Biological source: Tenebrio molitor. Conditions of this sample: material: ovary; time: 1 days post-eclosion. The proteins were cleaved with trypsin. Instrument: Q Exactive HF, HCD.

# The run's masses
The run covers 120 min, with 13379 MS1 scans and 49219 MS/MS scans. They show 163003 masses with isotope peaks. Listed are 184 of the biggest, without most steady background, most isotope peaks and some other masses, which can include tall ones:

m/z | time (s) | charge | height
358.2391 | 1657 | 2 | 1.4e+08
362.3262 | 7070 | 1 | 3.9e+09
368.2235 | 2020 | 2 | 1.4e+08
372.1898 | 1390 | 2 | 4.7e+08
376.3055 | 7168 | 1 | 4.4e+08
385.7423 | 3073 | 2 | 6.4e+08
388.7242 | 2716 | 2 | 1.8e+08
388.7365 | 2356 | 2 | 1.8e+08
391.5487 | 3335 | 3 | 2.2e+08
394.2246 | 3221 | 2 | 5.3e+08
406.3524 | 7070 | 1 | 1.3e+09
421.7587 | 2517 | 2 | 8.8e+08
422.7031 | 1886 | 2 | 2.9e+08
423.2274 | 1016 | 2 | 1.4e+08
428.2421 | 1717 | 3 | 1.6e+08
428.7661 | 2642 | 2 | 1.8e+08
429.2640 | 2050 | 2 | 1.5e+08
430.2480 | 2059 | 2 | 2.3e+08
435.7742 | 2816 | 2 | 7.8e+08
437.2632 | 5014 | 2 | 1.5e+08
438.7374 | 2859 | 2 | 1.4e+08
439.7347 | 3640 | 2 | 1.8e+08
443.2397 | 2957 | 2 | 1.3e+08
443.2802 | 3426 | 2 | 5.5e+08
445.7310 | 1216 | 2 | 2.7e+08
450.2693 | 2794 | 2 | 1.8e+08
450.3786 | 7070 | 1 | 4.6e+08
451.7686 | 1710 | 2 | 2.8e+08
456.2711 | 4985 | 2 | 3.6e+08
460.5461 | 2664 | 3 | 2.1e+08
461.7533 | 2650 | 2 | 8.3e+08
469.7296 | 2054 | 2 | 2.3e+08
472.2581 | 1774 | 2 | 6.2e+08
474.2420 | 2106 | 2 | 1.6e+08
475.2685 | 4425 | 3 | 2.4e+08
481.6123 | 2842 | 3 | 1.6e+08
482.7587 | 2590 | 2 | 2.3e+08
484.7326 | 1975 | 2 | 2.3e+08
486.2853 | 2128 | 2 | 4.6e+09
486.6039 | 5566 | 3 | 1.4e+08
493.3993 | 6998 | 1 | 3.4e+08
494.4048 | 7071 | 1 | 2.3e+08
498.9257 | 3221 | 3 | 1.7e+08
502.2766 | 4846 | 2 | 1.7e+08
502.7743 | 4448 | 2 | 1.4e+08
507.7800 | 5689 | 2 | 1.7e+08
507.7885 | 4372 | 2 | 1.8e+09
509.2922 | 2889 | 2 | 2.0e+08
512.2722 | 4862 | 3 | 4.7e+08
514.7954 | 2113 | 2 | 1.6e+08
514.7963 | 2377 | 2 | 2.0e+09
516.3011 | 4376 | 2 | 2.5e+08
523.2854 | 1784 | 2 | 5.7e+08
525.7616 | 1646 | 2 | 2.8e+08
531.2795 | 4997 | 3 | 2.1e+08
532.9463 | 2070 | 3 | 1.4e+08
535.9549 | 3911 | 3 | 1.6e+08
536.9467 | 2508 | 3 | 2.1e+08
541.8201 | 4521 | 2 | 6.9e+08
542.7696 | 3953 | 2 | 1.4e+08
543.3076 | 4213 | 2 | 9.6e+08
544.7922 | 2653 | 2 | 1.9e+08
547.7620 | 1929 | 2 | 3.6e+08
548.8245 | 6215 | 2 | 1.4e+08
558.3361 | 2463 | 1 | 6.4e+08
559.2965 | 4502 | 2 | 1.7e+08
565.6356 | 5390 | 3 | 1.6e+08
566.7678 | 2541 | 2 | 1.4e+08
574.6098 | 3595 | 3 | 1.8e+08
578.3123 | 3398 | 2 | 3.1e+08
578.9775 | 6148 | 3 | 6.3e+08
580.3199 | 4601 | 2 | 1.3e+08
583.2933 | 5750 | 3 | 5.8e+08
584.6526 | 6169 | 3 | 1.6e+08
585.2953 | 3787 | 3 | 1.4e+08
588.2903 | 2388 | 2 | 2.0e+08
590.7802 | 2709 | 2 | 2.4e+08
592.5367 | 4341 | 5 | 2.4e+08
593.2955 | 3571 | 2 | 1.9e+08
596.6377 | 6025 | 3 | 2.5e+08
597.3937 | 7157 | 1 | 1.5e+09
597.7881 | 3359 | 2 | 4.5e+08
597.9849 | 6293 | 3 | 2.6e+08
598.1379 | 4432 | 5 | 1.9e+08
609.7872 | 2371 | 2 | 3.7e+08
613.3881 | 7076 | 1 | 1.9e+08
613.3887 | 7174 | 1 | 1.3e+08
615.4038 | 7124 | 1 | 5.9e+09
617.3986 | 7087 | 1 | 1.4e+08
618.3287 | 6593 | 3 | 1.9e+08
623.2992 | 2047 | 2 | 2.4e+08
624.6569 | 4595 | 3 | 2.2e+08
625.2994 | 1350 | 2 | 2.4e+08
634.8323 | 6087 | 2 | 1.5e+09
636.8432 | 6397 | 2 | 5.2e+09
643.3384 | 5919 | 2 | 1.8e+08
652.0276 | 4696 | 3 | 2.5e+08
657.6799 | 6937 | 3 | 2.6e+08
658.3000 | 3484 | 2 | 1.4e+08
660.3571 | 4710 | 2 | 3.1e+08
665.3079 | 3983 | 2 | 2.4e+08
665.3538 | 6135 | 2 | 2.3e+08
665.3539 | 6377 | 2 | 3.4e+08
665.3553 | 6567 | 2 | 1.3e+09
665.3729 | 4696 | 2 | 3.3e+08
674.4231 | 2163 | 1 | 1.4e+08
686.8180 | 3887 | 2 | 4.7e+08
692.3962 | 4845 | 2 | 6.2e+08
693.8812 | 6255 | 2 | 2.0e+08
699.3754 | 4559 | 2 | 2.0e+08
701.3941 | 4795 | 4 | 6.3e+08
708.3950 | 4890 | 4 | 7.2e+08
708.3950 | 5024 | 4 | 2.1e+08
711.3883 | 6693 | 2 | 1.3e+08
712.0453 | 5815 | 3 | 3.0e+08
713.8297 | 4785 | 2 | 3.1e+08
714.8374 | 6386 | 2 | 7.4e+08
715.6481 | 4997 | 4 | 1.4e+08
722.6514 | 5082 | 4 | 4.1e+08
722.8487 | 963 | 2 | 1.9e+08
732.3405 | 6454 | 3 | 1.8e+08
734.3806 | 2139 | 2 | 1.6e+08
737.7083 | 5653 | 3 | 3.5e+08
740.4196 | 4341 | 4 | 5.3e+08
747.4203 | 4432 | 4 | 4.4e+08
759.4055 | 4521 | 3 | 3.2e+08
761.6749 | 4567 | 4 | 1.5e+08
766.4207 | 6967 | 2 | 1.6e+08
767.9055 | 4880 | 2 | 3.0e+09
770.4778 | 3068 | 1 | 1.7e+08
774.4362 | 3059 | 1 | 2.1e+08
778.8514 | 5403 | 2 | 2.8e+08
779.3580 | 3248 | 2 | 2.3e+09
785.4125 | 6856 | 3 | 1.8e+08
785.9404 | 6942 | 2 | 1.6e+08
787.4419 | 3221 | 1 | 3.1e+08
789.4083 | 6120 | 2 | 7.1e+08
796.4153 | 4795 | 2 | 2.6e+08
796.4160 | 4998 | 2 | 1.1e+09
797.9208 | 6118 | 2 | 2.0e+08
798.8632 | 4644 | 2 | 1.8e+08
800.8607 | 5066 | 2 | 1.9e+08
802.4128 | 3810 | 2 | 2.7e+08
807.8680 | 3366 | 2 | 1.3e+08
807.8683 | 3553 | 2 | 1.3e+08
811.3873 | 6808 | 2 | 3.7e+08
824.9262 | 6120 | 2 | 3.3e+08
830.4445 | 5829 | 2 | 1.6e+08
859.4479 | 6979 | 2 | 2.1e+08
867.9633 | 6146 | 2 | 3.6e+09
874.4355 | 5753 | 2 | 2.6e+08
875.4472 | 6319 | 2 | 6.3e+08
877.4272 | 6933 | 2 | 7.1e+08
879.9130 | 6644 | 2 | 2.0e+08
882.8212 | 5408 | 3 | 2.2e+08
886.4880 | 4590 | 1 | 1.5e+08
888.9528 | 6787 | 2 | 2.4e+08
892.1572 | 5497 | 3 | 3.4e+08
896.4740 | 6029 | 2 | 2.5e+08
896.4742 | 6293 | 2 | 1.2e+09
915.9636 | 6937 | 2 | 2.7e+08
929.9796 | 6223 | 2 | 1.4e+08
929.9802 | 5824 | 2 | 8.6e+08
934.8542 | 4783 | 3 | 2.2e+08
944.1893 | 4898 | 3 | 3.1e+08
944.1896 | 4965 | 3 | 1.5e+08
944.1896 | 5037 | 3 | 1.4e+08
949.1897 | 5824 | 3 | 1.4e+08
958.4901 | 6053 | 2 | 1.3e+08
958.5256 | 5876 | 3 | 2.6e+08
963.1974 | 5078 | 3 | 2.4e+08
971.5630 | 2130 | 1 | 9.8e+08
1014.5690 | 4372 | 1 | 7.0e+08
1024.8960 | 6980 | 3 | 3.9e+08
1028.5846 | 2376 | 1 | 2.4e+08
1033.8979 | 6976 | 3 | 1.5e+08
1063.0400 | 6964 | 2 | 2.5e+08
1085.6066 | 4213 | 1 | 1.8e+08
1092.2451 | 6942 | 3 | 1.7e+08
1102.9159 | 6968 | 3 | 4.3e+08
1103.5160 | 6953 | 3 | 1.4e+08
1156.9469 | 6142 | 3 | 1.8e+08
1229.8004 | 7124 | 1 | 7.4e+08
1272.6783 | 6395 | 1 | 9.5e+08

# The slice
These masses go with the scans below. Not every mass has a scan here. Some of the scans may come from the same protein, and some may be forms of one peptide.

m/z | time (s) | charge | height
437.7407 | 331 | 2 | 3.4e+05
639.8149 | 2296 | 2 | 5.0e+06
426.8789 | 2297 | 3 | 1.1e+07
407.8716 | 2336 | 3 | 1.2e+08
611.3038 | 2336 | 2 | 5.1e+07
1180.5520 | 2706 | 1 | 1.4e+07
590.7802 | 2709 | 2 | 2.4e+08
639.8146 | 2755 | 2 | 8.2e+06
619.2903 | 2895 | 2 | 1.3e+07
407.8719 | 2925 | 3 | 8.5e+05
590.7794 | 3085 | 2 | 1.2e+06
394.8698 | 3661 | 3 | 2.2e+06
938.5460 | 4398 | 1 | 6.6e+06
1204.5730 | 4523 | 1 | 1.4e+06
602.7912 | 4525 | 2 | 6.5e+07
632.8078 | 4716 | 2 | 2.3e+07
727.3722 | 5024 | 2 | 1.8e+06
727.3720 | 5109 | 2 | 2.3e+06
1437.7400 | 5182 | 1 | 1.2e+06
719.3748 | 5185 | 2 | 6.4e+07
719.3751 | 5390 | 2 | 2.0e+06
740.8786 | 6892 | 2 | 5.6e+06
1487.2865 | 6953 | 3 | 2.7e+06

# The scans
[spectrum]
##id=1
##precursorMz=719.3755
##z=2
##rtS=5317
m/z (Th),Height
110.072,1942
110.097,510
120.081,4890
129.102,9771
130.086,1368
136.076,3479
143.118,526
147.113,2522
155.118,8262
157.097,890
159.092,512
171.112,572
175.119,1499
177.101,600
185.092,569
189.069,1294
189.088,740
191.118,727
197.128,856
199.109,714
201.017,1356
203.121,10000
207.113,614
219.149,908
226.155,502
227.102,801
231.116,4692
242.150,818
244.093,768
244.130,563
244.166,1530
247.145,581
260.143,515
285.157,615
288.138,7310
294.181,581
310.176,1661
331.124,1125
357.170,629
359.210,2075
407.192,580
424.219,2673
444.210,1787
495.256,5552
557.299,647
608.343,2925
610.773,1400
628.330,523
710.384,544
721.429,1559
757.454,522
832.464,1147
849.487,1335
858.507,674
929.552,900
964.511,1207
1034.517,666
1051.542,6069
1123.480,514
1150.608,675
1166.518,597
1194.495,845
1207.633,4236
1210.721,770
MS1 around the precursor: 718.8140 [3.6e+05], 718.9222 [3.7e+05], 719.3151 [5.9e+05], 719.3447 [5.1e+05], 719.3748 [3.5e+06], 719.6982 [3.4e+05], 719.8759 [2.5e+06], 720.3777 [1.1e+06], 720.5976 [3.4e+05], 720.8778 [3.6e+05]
Assigned peaks: {"147.113": "y1", "310.176": "y2", "424.219": "y3", "495.256": "y4", "608.343": "y5", "721.429": "y6", "849.487": "y7", "964.511": "y8", "1051.542": "y9", "1150.608": "y10", "1207.633": "y11", "231.116": "b2", "288.138": "b3", "129.102": "y1-H2O", "130.086": "y1-NH3", "407.192": "y3-NH3", "1034.517": "y9-NH3", "203.121": "a2", "260.143": "a3", "157.097": "internal GV", "189.069": "internal MG", "242.150": "internal QL", "244.093": "internal DQ", "244.130": "internal GVS", "331.124": "internal SDQ", "444.210": "internal SDQL", "136.076": "imm Y"}
Top candidate: VMGVSDQLIANYK
Reliability: very high
Other possibilities: none

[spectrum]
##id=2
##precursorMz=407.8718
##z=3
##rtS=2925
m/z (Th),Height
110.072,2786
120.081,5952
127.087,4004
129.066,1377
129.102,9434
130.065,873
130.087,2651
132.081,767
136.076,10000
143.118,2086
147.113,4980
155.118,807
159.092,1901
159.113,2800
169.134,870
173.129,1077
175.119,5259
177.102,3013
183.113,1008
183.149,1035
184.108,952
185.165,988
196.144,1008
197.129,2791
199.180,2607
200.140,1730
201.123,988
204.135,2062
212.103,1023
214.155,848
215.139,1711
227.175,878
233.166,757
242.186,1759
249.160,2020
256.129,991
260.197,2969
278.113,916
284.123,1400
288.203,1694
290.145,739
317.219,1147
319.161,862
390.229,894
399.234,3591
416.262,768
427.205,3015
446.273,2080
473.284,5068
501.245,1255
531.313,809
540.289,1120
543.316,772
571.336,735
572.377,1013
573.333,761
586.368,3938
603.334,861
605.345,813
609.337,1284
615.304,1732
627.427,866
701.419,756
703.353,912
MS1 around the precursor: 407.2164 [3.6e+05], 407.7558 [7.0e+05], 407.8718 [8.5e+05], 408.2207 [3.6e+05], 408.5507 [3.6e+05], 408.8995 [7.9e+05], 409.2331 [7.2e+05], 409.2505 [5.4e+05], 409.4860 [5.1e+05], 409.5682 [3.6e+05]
Assigned peaks: {"175.119": "y1", "290.145": "y2", "427.205": "y3", "540.289": "y4", "703.353": "y5", "501.245": "b4-H2O", "214.155": "a2", "110.072": "imm H", "136.076": "imm Y"}
Top candidate: QIYNYIHDR
Reliability: very high
Other possibilities: none

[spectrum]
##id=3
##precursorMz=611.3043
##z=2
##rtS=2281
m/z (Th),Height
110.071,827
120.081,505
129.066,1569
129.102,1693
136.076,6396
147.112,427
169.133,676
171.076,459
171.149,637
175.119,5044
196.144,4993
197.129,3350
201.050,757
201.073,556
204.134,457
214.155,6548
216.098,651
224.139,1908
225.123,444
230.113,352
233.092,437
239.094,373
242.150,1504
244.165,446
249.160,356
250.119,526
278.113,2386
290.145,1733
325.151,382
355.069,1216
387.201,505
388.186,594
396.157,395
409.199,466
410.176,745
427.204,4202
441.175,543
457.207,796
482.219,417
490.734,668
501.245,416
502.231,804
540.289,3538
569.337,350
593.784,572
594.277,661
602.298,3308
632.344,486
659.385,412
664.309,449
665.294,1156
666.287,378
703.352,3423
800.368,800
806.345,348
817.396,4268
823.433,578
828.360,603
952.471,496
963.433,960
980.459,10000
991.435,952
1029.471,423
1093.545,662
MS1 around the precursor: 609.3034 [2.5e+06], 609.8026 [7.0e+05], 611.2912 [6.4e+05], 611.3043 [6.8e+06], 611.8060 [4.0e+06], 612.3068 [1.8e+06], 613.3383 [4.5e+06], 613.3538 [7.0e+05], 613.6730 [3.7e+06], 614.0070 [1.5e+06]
The same neutral mass as scan 2, in a different charge state, but 11 min earlier. Shared peaks include scan 2's y1, y2, y3, y4 and y5.
Assigned peaks: {"175.119": "y1", "290.145": "y2", "427.204": "y3", "540.289": "y4", "703.352": "y5", "817.396": "y6", "409.199": "y6++", "980.459": "y7", "490.734": "y7++", "1093.545": "y8", "242.150": "b2", "410.176": "y3-NH3", "800.368": "y6-NH3", "963.433": "y7-NH3", "482.219": "y7-NH3++", "224.139": "b2-H2O", "225.123": "b2-NH3", "387.201": "b3-H2O", "388.186": "b3-NH3", "501.245": "b4-H2O", "502.231": "b4-NH3", "664.309": "b5-H2O", "665.294": "b5-NH3", "1029.471": "b8-H2O", "214.155": "a2", "602.298": "prec-H2O++", "250.119": "internal YN-CO", "278.113": "internal YN", "441.175": "internal YNY", "110.071": "imm H", "136.076": "imm Y"}
Top candidate: QIYNYIHDR
Reliability: very high
Other possibilities: none

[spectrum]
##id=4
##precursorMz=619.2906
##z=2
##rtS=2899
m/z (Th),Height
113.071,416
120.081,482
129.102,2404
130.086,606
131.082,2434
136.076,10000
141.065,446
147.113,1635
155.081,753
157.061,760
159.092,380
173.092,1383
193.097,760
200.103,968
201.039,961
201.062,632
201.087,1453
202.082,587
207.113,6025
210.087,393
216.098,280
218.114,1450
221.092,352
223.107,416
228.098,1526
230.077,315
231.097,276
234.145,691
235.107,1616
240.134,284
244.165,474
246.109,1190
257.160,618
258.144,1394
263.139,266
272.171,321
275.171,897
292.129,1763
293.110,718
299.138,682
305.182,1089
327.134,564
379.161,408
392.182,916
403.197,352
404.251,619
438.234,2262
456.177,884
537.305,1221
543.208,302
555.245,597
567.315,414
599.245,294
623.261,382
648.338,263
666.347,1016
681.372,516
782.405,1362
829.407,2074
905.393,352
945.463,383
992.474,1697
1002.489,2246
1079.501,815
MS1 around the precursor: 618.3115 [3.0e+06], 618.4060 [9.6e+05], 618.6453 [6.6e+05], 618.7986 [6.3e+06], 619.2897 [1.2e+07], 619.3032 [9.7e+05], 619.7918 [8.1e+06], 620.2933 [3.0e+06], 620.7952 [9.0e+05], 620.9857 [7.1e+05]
Assigned peaks: {"147.113": "y1", "275.171": "y2", "438.234": "y3", "537.305": "y4", "666.347": "y5", "829.407": "y6", "992.474": "y7", "1079.501": "y8", "246.109": "b2", "129.102": "y1-H2O", "130.086": "y1-NH3", "257.160": "y2-H2O", "258.144": "y2-NH3", "648.338": "y5-H2O", "228.098": "b2-H2O", "131.082": "a1", "218.114": "a2", "263.139": "internal VY", "292.129": "internal YQ", "299.138": "internal YY-CO", "327.134": "internal YY", "392.182": "internal YEV", "456.177": "internal YYE", "543.208": "internal SYYE", "555.245": "internal YYEV", "136.076": "imm Y"}
Top candidate: [Carbamidomethyl]-TSYYEVYQK
Reliability: high
Other possibilities: none

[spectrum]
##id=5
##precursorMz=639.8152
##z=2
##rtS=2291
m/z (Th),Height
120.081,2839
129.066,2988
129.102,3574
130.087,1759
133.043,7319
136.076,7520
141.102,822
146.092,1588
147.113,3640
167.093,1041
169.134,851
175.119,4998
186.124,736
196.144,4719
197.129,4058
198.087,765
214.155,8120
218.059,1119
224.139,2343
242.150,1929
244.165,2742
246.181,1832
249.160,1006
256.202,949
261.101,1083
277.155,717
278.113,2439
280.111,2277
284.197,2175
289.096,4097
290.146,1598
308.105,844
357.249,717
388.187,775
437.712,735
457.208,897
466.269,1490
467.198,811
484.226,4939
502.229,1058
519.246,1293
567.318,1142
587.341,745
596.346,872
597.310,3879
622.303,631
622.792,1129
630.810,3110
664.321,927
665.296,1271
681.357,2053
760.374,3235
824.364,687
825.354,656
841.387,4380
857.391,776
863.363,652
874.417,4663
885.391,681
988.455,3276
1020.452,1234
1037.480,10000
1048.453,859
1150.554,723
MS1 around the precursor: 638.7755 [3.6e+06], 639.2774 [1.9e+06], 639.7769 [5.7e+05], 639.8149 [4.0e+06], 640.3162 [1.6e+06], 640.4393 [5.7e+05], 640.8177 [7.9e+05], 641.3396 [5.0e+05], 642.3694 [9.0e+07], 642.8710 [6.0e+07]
Relative to scan 3, this peptide measures about 57.02 Da heavier. Recurring here: that scan's b2, y1 and y2. Moved by the same mass, divided by the ion's charge: scan 3's y3 to 484.226, y4 to 597.310, y5 to 760.374, y6 to 874.417, y6++ to 437.712.
Assigned peaks: {"175.119": "y1", "290.146": "y2", "484.226": "y3", "597.310": "y4", "760.374": "y5", "874.417": "y6", "437.712": "y6++", "1037.480": "y7", "1150.554": "y8", "242.150": "b2", "467.198": "y3-NH3", "857.391": "y6-NH3", "1020.452": "y7-NH3", "224.139": "b2-H2O", "388.187": "b3-NH3", "502.229": "b4-NH3", "665.296": "b5-NH3", "214.155": "a2", "630.810": "prec-H2O++", "249.160": "internal IY-CO", "277.155": "internal IY", "278.113": "internal YN", "136.076": "imm Y"}
Top candidate: QIYNYIH[Carbamidomethyl]DR
Reliability: moderate
Other possibilities: none

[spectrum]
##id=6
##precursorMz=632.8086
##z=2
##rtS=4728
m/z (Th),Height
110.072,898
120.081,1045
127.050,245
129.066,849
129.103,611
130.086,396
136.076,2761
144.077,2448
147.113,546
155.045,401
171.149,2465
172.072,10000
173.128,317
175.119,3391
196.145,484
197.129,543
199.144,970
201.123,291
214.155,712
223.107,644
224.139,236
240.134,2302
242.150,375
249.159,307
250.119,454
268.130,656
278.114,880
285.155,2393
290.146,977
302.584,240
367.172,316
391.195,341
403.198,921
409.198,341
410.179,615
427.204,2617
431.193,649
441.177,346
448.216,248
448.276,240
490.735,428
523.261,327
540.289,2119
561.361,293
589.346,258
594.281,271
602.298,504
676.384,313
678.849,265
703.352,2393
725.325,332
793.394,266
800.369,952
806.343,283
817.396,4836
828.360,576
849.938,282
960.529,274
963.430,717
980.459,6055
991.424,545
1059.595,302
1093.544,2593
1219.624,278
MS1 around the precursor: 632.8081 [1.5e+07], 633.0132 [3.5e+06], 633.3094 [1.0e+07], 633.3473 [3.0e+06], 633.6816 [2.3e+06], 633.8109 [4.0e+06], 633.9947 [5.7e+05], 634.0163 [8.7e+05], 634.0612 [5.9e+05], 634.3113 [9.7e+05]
Compared with scan 3, this peptide measures about 43.01 Da heavier. Recurring here: scan 3's y3, y4, y5, y6, y6++, y7, y7++ and y8. Moved by the same mass: that scan's b2 to 285.155.
Assigned peaks: {"175.119": "y1", "290.146": "y2", "427.204": "y3", "540.289": "y4", "703.352": "y5", "817.396": "y6", "409.198": "y6++", "980.459": "y7", "490.735": "y7++", "1093.544": "y8", "172.072": "b1", "285.155": "b2", "448.216": "b3", "725.325": "b5", "410.179": "y3-NH3", "523.261": "y4-NH3", "800.369": "y6-NH3", "963.430": "y7-NH3", "268.130": "b2-NH3", "431.193": "b3-NH3", "144.077": "a1", "250.119": "internal YN-CO", "278.114": "internal YN", "391.195": "internal IYN", "441.177": "internal YNY", "110.072": "imm H", "136.076": "imm Y"}
Top candidate: [Carbamyl]-QIYNYIHDR
Reliability: high
Other possibilities: none

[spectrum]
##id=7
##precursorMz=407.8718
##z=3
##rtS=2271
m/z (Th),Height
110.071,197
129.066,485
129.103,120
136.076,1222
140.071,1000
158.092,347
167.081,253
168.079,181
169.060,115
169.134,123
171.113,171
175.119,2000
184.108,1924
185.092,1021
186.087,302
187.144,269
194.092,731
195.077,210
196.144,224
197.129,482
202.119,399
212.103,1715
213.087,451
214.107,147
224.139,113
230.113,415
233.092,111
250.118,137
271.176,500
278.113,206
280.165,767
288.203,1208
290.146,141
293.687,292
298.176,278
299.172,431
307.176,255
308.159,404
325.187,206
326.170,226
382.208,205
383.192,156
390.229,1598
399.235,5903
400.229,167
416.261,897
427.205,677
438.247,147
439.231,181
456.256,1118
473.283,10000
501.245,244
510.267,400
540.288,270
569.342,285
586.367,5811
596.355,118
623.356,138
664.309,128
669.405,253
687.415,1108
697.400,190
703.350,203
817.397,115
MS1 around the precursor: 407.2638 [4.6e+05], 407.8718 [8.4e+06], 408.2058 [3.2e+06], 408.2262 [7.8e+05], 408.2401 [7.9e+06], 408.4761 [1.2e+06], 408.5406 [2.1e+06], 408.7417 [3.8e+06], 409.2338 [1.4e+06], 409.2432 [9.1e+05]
Same precursor as scan 2, but 11 min earlier. Shared peaks include scan 2's y1, y2, y3, y4 and y5.
Assigned peaks: {"175.119": "y1", "290.146": "y2", "427.205": "y3", "214.107": "y3++", "540.288": "y4", "703.350": "y5", "817.397": "y6", "158.092": "y1-NH3", "224.139": "b2-H2O", "501.245": "b4-H2O", "664.309": "b5-H2O", "110.071": "imm H", "136.076": "imm Y"}
Top candidate: QIYNYIHDR
Reliability: high
Other possibilities: none

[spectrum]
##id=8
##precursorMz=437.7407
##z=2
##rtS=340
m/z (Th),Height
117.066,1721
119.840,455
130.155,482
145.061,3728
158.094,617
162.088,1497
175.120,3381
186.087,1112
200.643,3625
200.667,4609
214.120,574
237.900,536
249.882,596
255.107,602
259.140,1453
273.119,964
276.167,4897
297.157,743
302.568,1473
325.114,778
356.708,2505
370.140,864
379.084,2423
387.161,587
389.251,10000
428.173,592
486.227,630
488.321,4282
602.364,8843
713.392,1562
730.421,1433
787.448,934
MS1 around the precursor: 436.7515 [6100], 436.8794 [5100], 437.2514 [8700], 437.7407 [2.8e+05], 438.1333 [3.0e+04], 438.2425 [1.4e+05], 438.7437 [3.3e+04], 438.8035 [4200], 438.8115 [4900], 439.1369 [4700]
Assigned peaks: {"175.120": "y1", "276.167": "y2", "389.251": "y3", "488.321": "y4", "602.364": "y5", "730.421": "y6", "787.448": "y7", "145.061": "b2", "273.119": "b3", "387.161": "b4", "486.227": "b5", "158.094": "y1-NH3", "259.140": "y2-NH3", "713.392": "y6-NH3", "356.708": "y6-H2O++", "255.107": "b3-H2O", "370.140": "b4-NH3", "117.066": "a2", "186.087": "internal GQ", "214.120": "internal NV"}
Top candidate: SGQNVITR
Reliability: very high
Other possibilities: none

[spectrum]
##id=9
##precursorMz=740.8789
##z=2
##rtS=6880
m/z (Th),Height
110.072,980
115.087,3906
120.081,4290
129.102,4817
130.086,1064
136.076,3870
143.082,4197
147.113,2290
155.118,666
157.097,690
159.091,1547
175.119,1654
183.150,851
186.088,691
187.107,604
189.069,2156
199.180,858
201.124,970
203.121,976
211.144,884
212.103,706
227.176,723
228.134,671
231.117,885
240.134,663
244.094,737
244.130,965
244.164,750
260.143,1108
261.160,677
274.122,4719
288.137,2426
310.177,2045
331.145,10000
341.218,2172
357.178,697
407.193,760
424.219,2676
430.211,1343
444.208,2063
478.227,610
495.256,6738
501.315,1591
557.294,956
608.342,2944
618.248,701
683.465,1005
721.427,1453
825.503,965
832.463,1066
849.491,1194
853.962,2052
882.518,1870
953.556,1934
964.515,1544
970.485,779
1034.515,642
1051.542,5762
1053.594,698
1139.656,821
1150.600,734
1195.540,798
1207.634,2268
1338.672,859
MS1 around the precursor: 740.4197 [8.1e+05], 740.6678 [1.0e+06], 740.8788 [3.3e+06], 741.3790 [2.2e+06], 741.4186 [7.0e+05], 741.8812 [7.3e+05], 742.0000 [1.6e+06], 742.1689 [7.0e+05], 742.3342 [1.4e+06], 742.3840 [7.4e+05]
Against scan 1, the neutral mass is about 43.01 Da heavier. The peaks in common include scan 1's y3, y4, y5, y6, y7, y8, y9 and y11. Shifted by that mass: that scan's b2 to 274.122, b3 to 331.145.
Assigned peaks: {"147.113": "y1", "310.177": "y2", "424.219": "y3", "495.256": "y4", "608.342": "y5", "721.427": "y6", "849.491": "y7", "964.515": "y8", "1051.542": "y9", "1207.634": "y11", "1338.672": "y12", "143.082": "b1", "274.122": "b2", "331.145": "b3", "430.211": "b4", "129.102": "y1-H2O", "130.086": "y1-NH3", "407.193": "y3-NH3", "478.227": "y4-NH3", "832.463": "y7-NH3", "1034.515": "y9-NH3", "115.087": "a1", "157.097": "internal GV", "186.088": "internal AN", "187.107": "internal VS", "189.069": "internal MG", "199.180": "internal LI-CO", "227.176": "internal LI", "244.094": "internal DQ", "244.130": "internal GVS", "288.137": "internal MGV", "357.178": "internal DQL", "444.208": "internal SDQL", "136.076": "imm Y"}
Top candidate: [Carbamyl]-VMGVSDQLIANYK
Reliability: high
Other possibilities: none

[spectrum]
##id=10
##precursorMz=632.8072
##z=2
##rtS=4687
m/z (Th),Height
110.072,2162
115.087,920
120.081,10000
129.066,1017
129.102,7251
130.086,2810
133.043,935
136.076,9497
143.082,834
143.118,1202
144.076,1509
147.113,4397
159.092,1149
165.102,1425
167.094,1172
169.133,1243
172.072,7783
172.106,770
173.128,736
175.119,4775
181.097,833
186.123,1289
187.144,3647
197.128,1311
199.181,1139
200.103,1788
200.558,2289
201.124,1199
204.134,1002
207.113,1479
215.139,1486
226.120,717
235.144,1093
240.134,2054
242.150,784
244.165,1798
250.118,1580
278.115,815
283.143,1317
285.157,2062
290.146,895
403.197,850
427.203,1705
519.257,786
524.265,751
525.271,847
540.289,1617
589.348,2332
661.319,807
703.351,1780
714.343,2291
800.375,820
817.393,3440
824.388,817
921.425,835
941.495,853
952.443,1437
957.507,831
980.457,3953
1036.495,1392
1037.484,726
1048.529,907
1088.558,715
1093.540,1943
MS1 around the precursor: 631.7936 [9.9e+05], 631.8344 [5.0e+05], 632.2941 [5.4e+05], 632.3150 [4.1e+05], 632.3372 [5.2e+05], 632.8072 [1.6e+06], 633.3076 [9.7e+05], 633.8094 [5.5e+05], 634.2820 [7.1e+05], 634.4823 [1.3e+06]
The same precursor as scan 6. The peaks in common include that scan's y1, y2, y3, y4, y5, y6, y7 and y8.
Assigned peaks: {"175.119": "y1", "290.146": "y2", "427.203": "y3", "540.289": "y4", "703.351": "y5", "817.393": "y6", "980.457": "y7", "1093.540": "y8", "172.072": "b1", "285.157": "b2", "800.375": "y6-NH3", "144.076": "a1", "110.072": "imm H", "136.076": "imm Y"}
Top candidate: [Carbamyl]-QIYNYIHDR
Reliability: high
Other possibilities: none

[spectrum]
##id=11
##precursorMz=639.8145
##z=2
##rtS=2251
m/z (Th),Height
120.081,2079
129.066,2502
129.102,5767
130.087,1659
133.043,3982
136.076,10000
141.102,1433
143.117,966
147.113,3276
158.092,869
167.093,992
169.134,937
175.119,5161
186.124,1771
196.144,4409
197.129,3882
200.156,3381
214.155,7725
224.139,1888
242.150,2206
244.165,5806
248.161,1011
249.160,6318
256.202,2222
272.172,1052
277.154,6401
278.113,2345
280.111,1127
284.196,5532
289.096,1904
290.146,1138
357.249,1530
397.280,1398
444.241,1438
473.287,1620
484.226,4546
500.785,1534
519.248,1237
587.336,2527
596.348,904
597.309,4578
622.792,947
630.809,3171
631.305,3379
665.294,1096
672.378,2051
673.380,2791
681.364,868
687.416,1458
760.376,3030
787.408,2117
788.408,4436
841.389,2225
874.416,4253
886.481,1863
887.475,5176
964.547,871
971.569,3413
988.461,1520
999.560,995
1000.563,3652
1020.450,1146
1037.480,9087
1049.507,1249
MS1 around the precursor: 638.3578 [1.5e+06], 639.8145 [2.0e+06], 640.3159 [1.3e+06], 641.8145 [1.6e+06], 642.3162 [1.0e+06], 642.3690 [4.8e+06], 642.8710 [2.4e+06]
Compared with scan 3, this peptide measures about 57.02 Da heavier. The peaks in common include that scan's b2, y1 and y2. Moved by the same mass: scan 3's y3 to 484.226, y4 to 597.309, y5 to 760.376, y6 to 874.416, y7 to 1037.480.
Assigned peaks: {"175.119": "y1", "290.146": "y2", "484.226": "y3", "597.309": "y4", "760.376": "y5", "874.416": "y6", "1037.480": "y7", "242.150": "b2", "158.092": "y1-NH3", "1020.450": "y7-NH3", "224.139": "b2-H2O", "665.294": "b5-NH3", "214.155": "a2", "630.809": "prec-H2O++", "631.305": "prec-NH3++", "136.076": "imm Y"}
Top candidate: QIYNYIH[Carbamidomethyl]DR
Reliability: moderate
Other possibilities: none

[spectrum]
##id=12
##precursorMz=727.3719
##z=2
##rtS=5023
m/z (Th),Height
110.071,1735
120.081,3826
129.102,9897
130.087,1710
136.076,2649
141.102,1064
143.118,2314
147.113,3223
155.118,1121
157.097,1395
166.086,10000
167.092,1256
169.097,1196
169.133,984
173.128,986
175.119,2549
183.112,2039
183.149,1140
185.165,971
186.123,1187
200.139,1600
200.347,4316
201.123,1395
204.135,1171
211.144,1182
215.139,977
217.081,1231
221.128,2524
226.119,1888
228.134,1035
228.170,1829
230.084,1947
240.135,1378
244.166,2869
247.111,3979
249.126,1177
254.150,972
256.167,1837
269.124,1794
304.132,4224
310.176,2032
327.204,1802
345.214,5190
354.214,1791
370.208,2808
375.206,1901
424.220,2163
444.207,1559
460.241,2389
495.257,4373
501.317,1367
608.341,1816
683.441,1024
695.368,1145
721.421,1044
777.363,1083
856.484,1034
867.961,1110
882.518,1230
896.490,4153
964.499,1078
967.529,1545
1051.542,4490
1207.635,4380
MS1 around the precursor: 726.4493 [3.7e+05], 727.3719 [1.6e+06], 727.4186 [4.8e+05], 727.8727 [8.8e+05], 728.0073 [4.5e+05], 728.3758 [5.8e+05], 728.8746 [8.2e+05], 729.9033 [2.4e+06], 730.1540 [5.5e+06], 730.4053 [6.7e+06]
Against scan 1, the neutral mass is about 15.99 Da heavier. Recurring here: scan 1's y2, y3, y4, y5, y6, y8, y9 and y11. Moved by the same mass: that scan's b2 to 247.111, b3 to 304.132.
Assigned peaks: {"147.113": "y1", "310.176": "y2", "424.220": "y3", "495.257": "y4", "608.341": "y5", "721.421": "y6", "964.499": "y8", "1051.542": "y9", "1207.635": "y11", "247.111": "b2", "304.132": "b3", "129.102": "y1-H2O", "130.087": "y1-NH3", "183.112": "b2-CH4SO", "240.135": "b3-CH4SO", "695.368": "prec-CH4SO++", "444.207": "internal SDQL", "136.076": "imm Y"}
Top candidate: VM[Oxidation]GVSDQLIANYK
Reliability: very high
Other possibilities: none

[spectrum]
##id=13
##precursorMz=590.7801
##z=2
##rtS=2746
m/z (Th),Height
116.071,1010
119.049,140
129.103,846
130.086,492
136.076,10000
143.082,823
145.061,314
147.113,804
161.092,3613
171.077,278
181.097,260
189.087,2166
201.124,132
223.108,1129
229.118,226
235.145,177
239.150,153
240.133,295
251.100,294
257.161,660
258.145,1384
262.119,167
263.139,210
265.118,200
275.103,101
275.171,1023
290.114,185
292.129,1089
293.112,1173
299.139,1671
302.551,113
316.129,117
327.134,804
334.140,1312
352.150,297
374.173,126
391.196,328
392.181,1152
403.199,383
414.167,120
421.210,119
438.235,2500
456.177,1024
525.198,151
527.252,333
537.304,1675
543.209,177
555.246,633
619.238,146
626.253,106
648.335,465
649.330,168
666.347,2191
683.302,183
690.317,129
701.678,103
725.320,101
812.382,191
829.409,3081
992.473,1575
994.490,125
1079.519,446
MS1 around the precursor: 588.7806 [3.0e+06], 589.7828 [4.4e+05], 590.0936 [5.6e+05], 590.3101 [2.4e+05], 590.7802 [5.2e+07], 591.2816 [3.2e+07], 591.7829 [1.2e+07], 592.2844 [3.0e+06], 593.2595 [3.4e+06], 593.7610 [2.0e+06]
Compared with scan 4, the neutral mass is about 57.02 Da lighter. Recurring here: scan 4's y1, y2, y3, y4, y5, y6 and y7. Moved by the same mass: scan 4's b2 to 189.087.
Assigned peaks: {"147.113": "y1", "275.171": "y2", "438.235": "y3", "537.304": "y4", "666.347": "y5", "829.409": "y6", "992.473": "y7", "189.087": "b2", "352.150": "b3", "129.103": "y1-H2O", "130.086": "y1-NH3", "257.161": "y2-H2O", "258.145": "y2-NH3", "421.210": "y3-NH3", "648.335": "y5-H2O", "812.382": "y6-NH3", "171.077": "b2-H2O", "334.140": "b3-H2O", "725.320": "b6-H2O", "161.092": "a2", "201.124": "internal EV-CO", "223.108": "internal SY-CO", "229.118": "internal EV", "235.145": "internal VY-CO", "251.100": "internal SY", "263.139": "internal VY", "265.118": "internal YE-CO", "275.103": "internal YE-H2O", "292.129": "internal YQ", "293.112": "internal YE", "299.139": "internal YY-CO", "327.134": "internal YY", "374.173": "internal YEV-H2O", "391.196": "internal VYQ", "392.181": "internal YEV", "414.167": "internal SYY", "456.177": "internal YYE", "543.209": "internal SYYE", "555.246": "internal YYEV", "136.076": "imm Y"}
Top candidate: TSYYEVYQK
Reliability: very high
Other possibilities: none

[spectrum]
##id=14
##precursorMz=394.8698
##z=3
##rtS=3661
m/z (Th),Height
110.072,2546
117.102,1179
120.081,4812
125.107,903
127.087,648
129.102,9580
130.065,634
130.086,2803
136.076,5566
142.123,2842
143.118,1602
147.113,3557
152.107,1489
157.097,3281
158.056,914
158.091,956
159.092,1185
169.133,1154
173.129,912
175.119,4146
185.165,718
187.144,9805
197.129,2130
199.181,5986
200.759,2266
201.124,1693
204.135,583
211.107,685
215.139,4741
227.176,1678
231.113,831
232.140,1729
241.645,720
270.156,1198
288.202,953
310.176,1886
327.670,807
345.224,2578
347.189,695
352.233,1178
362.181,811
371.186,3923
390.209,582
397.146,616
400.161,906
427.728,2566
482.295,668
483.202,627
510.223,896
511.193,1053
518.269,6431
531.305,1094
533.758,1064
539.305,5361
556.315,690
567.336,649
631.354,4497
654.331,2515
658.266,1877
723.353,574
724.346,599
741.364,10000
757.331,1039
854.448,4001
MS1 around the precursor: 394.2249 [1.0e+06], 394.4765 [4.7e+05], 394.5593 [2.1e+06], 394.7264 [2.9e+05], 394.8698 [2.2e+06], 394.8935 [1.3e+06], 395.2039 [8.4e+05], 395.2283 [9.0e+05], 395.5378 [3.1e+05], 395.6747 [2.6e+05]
Assigned peaks: {"147.113": "y1", "310.176": "y2", "556.315": "y4", "347.189": "y5++", "129.102": "y1-H2O", "130.086": "y1-NH3", "533.758": "y8-NH3++", "211.107": "b2-NH3", "757.331": "b6-NH3", "110.072": "imm H", "120.081": "imm F", "136.076": "imm Y"}
Top candidate: VQFDHFVYK
Reliability: moderate
Other possibilities: none

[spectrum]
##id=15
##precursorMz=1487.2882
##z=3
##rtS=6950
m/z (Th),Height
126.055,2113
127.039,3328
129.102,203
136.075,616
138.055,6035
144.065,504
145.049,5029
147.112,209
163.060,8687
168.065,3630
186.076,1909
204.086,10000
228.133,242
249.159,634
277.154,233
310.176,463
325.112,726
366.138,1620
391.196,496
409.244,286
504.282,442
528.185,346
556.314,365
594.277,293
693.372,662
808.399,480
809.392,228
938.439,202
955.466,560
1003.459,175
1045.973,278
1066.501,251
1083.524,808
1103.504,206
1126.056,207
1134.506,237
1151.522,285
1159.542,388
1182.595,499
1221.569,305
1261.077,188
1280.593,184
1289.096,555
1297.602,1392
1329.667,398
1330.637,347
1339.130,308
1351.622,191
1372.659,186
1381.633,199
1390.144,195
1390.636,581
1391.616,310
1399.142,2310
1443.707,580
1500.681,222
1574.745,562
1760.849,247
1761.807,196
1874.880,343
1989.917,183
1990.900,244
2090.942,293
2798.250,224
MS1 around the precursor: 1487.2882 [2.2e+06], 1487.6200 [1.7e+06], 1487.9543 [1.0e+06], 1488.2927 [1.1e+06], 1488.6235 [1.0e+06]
Assigned peaks: {"147.112": "y1", "310.176": "y2", "409.244": "y3", "556.314": "y4", "693.372": "y5", "808.399": "y6", "955.466": "y7", "1083.524": "y8", "1182.595": "y9", "1329.667": "y10", "1443.707": "y11", "1574.745": "y12", "1874.880": "y14", "1989.917": "y15", "2090.942": "y16", "1045.973": "y16++", "1159.542": "y18++", "277.154": "b2", "391.196": "b3", "504.282": "b4", "1151.522": "b9", "129.102": "y1-H2O", "938.439": "y7-NH3", "1066.501": "y8-NH3", "1003.459": "b8-NH3", "249.159": "a2", "138.055": "HexNAc fragment", "144.065": "HexNAc fragment", "168.065": "HexNAc-2H2O", "186.076": "HexNAc-H2O", "204.086": "HexNAc", "366.138": "HexHexNAc", "1297.602": "Y0++", "1399.142": "Y1++", "1500.681": "Y2++", "228.133": "internal IN", "136.075": "imm Y"}
Top candidate: YIN[Glycan:HexNAc2Hex9]LTDNWMNFVQFDHFVYK isolated at M+1
Reliability: high
Other possibilities: none

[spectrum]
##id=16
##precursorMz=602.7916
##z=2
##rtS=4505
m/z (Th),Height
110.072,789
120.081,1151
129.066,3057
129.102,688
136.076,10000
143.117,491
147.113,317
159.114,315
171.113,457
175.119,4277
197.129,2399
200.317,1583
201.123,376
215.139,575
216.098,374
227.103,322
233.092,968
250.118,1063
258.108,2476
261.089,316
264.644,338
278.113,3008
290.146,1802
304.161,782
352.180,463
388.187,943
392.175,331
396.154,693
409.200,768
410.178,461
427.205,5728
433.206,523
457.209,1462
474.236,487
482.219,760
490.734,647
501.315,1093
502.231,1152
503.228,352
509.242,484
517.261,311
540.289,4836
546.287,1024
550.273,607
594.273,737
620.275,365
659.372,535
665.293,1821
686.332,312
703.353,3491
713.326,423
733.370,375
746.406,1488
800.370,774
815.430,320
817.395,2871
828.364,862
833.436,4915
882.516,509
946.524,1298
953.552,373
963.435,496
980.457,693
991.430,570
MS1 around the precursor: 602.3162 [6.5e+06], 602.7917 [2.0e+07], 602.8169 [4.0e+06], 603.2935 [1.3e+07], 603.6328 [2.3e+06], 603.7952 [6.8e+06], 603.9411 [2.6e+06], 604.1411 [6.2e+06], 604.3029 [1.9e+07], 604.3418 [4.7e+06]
Relative to scan 2, this peptide measures about 17.02 Da lighter. The peaks in common include that scan's y1, y2, y3, y4 and y5.
Assigned peaks: {"175.119": "y1", "290.146": "y2", "427.205": "y3", "540.289": "y4", "703.353": "y5", "352.180": "y5++", "817.395": "y6", "409.200": "y6++", "980.457": "y7", "490.734": "y7++", "388.187": "b3", "502.231": "b4", "665.293": "b5", "410.178": "y3-NH3", "686.332": "y5-NH3", "800.370": "y6-NH3", "963.435": "y7-NH3", "482.219": "y7-NH3++", "197.129": "a2", "474.236": "a4", "594.273": "prec-NH3++", "250.118": "internal YN-CO", "278.113": "internal YN", "110.072": "imm H", "136.076": "imm Y"}
Top candidate: [Gln->pyro-Glu]-QIYNYIHDR
Reliability: very high
Other possibilities: none

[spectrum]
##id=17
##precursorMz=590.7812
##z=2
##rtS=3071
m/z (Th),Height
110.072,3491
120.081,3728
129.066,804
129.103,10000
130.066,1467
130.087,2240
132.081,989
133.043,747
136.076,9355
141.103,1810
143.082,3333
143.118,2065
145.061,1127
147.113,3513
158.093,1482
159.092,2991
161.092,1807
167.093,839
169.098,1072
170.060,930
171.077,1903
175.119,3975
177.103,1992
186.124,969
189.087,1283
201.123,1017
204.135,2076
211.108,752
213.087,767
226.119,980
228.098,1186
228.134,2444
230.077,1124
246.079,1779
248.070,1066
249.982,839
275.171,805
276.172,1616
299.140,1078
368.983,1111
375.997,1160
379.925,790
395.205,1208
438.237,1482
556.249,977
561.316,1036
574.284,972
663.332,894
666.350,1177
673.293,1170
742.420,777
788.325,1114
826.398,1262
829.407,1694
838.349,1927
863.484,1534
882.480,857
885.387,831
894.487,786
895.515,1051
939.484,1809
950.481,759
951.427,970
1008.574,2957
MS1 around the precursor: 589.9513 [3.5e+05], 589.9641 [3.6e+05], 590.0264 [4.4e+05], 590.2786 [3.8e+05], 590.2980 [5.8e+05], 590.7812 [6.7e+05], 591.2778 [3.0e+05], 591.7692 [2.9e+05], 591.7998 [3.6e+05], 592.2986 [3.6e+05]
Same precursor as scan 13, but 5 min later. Recurring here: scan 13's b2, y1, y2, y3, y5 and y6.
Assigned peaks: {"147.113": "y1", "275.171": "y2", "438.237": "y3", "666.350": "y5", "829.407": "y6", "189.087": "b2", "129.103": "y1-H2O", "130.087": "y1-NH3", "171.077": "b2-H2O", "161.092": "a2", "136.076": "imm Y"}
Top candidate: TSYYEVYQK
Reliability: very high
Other possibilities: none

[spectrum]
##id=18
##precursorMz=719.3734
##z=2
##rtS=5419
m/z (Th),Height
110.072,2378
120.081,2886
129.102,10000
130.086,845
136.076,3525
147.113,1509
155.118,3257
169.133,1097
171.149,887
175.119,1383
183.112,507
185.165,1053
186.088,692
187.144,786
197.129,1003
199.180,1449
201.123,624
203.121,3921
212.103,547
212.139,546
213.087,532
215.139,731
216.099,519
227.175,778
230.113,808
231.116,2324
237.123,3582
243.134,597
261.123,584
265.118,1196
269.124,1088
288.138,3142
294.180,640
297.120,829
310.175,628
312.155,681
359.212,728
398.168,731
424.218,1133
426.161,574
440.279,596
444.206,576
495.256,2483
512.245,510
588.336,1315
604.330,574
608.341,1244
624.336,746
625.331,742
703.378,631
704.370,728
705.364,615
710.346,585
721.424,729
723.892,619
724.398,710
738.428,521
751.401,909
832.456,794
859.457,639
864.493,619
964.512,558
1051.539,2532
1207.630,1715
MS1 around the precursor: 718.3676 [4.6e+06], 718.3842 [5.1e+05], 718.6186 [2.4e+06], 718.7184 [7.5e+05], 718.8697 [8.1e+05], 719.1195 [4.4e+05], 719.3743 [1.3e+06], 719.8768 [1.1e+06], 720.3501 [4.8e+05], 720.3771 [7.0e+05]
Same precursor as scan 1, but 2 min later. Shared peaks include scan 1's y2, y3, y4, y5, y6, y8, y9 and y11.
Assigned peaks: {"147.113": "y1", "310.175": "y2", "424.218": "y3", "495.256": "y4", "608.341": "y5", "721.424": "y6", "964.512": "y8", "1051.539": "y9", "1207.630": "y11", "231.116": "b2", "288.138": "b3", "129.102": "y1-H2O", "130.086": "y1-NH3", "832.456": "y7-NH3", "203.121": "a2", "444.206": "internal SDQL", "136.076": "imm Y"}
Top candidate: VMGVSDQLIANYK
Reliability: very high
Other possibilities: none

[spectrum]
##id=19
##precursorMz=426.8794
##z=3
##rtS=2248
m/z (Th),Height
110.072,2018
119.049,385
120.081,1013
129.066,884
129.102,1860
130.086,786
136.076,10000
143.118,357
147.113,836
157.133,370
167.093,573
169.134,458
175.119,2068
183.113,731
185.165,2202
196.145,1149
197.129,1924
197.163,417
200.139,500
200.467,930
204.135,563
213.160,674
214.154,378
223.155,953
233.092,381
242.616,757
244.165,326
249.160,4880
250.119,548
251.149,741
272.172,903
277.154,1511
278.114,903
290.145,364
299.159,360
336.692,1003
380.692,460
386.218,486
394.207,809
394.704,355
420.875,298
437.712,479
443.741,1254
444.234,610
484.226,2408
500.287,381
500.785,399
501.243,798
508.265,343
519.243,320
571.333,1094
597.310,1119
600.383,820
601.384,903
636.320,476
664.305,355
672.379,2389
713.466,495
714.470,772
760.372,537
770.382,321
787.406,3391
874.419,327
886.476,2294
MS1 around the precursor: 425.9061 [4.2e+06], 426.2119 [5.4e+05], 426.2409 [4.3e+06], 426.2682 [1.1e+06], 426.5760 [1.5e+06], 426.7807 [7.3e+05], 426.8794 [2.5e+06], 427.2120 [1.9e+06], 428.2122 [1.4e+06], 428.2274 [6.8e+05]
Compared with scan 3, this peptide measures about 57.02 Da heavier. The peaks in common include scan 3's y1 and y2. Shifted by that mass, divided by the ion's charge: scan 3's y3 to 484.226, y4 to 597.310, y5 to 760.372, y6 to 874.419, y6++ to 437.712.
Assigned peaks: {"175.119": "y1", "290.145": "y2", "484.226": "y3", "242.616": "y3++", "597.310": "y4", "299.159": "y4++", "760.372": "y5", "380.692": "y5++", "874.419": "y6", "437.712": "y6++", "519.243": "y7++", "501.243": "b4-H2O", "664.305": "b5-H2O", "214.154": "a2", "420.875": "prec-H2O+++", "110.072": "imm H", "136.076": "imm Y"}
Top candidate: QIYNYIH[Carbamidomethyl]DR
Reliability: moderate
Other possibilities: none

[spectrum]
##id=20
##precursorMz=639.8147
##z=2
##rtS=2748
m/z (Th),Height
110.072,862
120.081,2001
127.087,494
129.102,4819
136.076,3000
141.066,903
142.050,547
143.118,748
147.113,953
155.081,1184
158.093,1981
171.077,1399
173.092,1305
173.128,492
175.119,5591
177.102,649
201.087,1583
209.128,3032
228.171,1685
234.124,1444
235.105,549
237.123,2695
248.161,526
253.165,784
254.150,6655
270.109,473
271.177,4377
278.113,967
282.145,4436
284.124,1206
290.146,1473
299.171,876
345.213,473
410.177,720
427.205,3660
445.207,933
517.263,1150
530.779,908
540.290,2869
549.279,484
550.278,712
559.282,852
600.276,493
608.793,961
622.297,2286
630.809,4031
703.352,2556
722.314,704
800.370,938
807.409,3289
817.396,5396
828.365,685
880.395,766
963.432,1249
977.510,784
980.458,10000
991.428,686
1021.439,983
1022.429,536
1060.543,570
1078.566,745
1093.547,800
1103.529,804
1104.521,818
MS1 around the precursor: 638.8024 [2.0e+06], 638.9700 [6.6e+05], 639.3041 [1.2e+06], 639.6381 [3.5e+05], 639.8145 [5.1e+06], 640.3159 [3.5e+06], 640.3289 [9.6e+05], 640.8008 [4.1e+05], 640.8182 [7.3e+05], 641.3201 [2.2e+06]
Relative to scan 3, this peptide measures about 57.02 Da heavier. The peaks in common include scan 3's y1, y2, y3, y4, y5, y6, y7 and y8. Moved by the same mass: scan 3's b2 to 299.171.
Assigned peaks: {"175.119": "y1", "290.146": "y2", "427.205": "y3", "540.290": "y4", "703.352": "y5", "817.396": "y6", "980.458": "y7", "1093.547": "y8", "299.171": "b2", "1104.521": "b8", "410.177": "y3-NH3", "800.370": "y6-NH3", "963.432": "y7-NH3", "282.145": "b2-NH3", "445.207": "b3-NH3", "722.314": "b5-NH3", "158.093": "a1", "271.177": "a2", "630.809": "prec-H2O++", "278.113": "internal YN", "110.072": "imm H", "136.076": "imm Y"}
Top candidate: [Carbamidomethyl]-QIYNYIHDR
Reliability: moderate
Other possibilities: none

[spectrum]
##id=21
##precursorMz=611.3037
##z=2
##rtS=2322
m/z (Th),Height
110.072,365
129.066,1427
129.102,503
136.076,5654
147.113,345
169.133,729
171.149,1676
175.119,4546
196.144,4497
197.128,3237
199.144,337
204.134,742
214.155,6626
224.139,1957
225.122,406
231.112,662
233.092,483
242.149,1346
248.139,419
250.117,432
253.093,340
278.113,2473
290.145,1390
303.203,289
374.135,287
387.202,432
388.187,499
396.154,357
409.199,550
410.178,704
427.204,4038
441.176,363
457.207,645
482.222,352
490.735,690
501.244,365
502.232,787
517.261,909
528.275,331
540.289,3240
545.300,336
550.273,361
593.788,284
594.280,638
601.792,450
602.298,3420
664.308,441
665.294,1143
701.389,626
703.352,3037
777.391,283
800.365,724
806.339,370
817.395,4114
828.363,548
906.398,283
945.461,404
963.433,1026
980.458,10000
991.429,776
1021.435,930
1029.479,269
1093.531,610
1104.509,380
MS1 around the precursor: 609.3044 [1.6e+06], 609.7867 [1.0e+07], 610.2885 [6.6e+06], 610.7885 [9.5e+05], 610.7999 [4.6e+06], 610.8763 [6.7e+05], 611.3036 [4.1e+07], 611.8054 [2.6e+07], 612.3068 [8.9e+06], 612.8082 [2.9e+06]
The same neutral mass as scan 2, in a different charge state, but 10 min earlier. Recurring here: scan 2's y1, y2, y3, y4 and y5.
Assigned peaks: {"175.119": "y1", "290.145": "y2", "427.204": "y3", "540.289": "y4", "703.352": "y5", "817.395": "y6", "409.199": "y6++", "980.458": "y7", "490.735": "y7++", "1093.531": "y8", "242.149": "b2", "410.178": "y3-NH3", "800.365": "y6-NH3", "963.433": "y7-NH3", "482.222": "y7-NH3++", "224.139": "b2-H2O", "225.122": "b2-NH3", "387.202": "b3-H2O", "388.187": "b3-NH3", "501.244": "b4-H2O", "502.232": "b4-NH3", "664.308": "b5-H2O", "665.294": "b5-NH3", "777.391": "b6-H2O", "1029.479": "b8-H2O", "214.155": "a2", "602.298": "prec-H2O++", "250.117": "internal YN-CO", "253.093": "internal HD", "278.113": "internal YN", "441.176": "internal YNY", "110.072": "imm H", "136.076": "imm Y"}
Top candidate: QIYNYIHDR
Reliability: very high
Other possibilities: none

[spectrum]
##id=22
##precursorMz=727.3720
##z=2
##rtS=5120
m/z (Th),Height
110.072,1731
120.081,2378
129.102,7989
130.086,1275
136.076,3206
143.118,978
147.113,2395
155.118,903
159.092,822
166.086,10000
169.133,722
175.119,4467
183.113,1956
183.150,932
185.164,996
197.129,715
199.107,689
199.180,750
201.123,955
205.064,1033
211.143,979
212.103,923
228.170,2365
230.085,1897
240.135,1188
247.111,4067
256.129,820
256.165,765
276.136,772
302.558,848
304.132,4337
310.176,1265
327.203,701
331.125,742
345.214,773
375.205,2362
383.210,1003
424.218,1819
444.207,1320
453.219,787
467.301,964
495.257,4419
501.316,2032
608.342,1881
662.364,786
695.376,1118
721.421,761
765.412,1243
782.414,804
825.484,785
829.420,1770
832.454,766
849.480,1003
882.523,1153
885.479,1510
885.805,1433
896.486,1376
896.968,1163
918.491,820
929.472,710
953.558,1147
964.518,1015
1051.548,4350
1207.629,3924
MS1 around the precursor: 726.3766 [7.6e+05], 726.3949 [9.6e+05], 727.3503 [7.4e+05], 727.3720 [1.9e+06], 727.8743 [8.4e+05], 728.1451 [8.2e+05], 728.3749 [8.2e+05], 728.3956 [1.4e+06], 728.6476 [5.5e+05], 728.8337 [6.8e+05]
The same precursor as scan 12, but 2 min later. Recurring here: scan 12's y2, y3, y4, y5, y6, y8, y9 and y11.
Assigned peaks: {"147.113": "y1", "310.176": "y2", "424.218": "y3", "495.257": "y4", "608.342": "y5", "721.421": "y6", "849.480": "y7", "964.518": "y8", "1051.548": "y9", "1207.629": "y11", "247.111": "b2", "304.132": "b3", "129.102": "y1-H2O", "130.086": "y1-NH3", "832.454": "y7-NH3", "183.113": "b2-CH4SO", "240.135": "b3-CH4SO", "276.136": "a3", "695.376": "prec-CH4SO++", "331.125": "internal SDQ", "444.207": "internal SDQL", "136.076": "imm Y"}
Top candidate: VM[Oxidation]GVSDQLIANYK
Reliability: very high
Other possibilities: none

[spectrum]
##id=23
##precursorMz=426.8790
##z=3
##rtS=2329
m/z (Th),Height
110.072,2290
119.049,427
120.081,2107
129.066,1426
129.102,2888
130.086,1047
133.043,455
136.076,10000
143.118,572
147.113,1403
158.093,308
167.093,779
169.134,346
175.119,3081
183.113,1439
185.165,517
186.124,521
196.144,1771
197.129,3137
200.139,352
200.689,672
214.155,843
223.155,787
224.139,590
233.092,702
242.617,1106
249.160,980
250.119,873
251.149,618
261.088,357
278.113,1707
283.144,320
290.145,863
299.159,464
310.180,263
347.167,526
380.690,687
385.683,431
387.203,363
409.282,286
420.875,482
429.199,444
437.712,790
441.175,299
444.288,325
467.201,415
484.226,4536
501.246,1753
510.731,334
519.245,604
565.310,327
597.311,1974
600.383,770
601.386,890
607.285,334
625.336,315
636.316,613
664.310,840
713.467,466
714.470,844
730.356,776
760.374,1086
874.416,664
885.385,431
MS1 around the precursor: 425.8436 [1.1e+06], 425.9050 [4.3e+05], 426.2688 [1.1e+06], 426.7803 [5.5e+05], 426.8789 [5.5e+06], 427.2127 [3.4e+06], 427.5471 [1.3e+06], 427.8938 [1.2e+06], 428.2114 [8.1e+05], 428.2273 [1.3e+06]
Compared with scan 3, this peptide measures about 57.02 Da heavier. Shared peaks include scan 3's y1 and y2. Moved by the same mass, divided by the ion's charge: scan 3's y3 to 484.226, y4 to 597.311, y5 to 760.374, y6 to 874.416, y6++ to 437.712.
Assigned peaks: {"175.119": "y1", "290.145": "y2", "484.226": "y3", "242.617": "y3++", "597.311": "y4", "299.159": "y4++", "760.374": "y5", "380.690": "y5++", "874.416": "y6", "437.712": "y6++", "519.245": "y7++", "158.093": "y1-NH3", "467.201": "y3-NH3", "429.199": "y6-NH3++", "510.731": "y7-NH3++", "224.139": "b2-H2O", "387.203": "b3-H2O", "501.246": "b4-H2O", "664.310": "b5-H2O", "214.155": "a2", "420.875": "prec-H2O+++", "250.119": "internal YN-CO", "278.113": "internal YN", "441.175": "internal YNY", "110.072": "imm H", "136.076": "imm Y"}
Top candidate: QIYNYIH[Carbamidomethyl]DR
Reliability: low
Other possibilities: QIYNYIHD[Carbamidomethyl]R - very low
The fragments leave the site open.

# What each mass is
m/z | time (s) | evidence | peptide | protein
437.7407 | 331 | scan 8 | SGQNVITR | Uncharacterized protein (A0A8J6H608)
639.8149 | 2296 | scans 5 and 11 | QIYNYIH[Carbamidomethyl]DR (uncertain) | Uncharacterized protein (A0A8J6H608), if the peptide is right
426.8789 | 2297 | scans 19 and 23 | QIYNYIH[Carbamidomethyl]DR (uncertain) | Uncharacterized protein (A0A8J6H608), if the peptide is right
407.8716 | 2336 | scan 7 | QIYNYIHDR | Uncharacterized protein (A0A8J6H608)
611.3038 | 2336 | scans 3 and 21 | QIYNYIHDR | Uncharacterized protein (A0A8J6H608)
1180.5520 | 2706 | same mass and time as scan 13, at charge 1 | TSYYEVYQK | Uncharacterized protein (A0A8J6H608)
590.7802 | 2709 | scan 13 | TSYYEVYQK | Uncharacterized protein (A0A8J6H608)
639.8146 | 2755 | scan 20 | [Carbamidomethyl]-QIYNYIHDR (uncertain) | Uncharacterized protein (A0A8J6H608), if the peptide is right
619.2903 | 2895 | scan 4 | [Carbamidomethyl]-TSYYEVYQK | Uncharacterized protein (A0A8J6H608)
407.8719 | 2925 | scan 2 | QIYNYIHDR | Uncharacterized protein (A0A8J6H608)
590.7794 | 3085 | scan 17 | TSYYEVYQK | Uncharacterized protein (A0A8J6H608)
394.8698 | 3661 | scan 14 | VQFDHFVYK (uncertain) | Uncharacterized protein (A0A8J6H608), if the peptide is right
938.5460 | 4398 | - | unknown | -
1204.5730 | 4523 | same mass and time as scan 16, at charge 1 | [Gln->pyro-Glu]-QIYNYIHDR | Uncharacterized protein (A0A8J6H608)
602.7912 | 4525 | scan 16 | [Gln->pyro-Glu]-QIYNYIHDR | Uncharacterized protein (A0A8J6H608)
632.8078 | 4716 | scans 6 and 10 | [Carbamyl]-QIYNYIHDR | Uncharacterized protein (A0A8J6H608)
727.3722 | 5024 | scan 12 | VM[Oxidation]GVSDQLIANYK | Uncharacterized protein (A0A8J6H608)
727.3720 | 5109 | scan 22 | VM[Oxidation]GVSDQLIANYK | Uncharacterized protein (A0A8J6H608)
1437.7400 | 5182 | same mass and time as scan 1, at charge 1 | VMGVSDQLIANYK | Uncharacterized protein (A0A8J6H608)
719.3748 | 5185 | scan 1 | VMGVSDQLIANYK | Uncharacterized protein (A0A8J6H608)
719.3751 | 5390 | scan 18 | VMGVSDQLIANYK | Uncharacterized protein (A0A8J6H608)
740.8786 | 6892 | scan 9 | [Carbamyl]-VMGVSDQLIANYK | Uncharacterized protein (A0A8J6H608)
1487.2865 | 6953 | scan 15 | YIN[Glycan:HexNAc2Hex9]LTDNWMNFVQFDHFVYK isolated at M+1 | Uncharacterized protein (A0A8J6H608)

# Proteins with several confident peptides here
- Scans 1, 2, 3, 4, 6, 7, 8, 9, 10, 12, 13, 15, 16, 17, 18, 21 and 22: 5 peptides of Uncharacterized protein (GEV33_014427, A0A8J6H608). These scans cover residues 534-553, 556-563 and 567-597 of its 915 residues. Scans 5, 11, 14, 19, 20 and 23 may belong here too.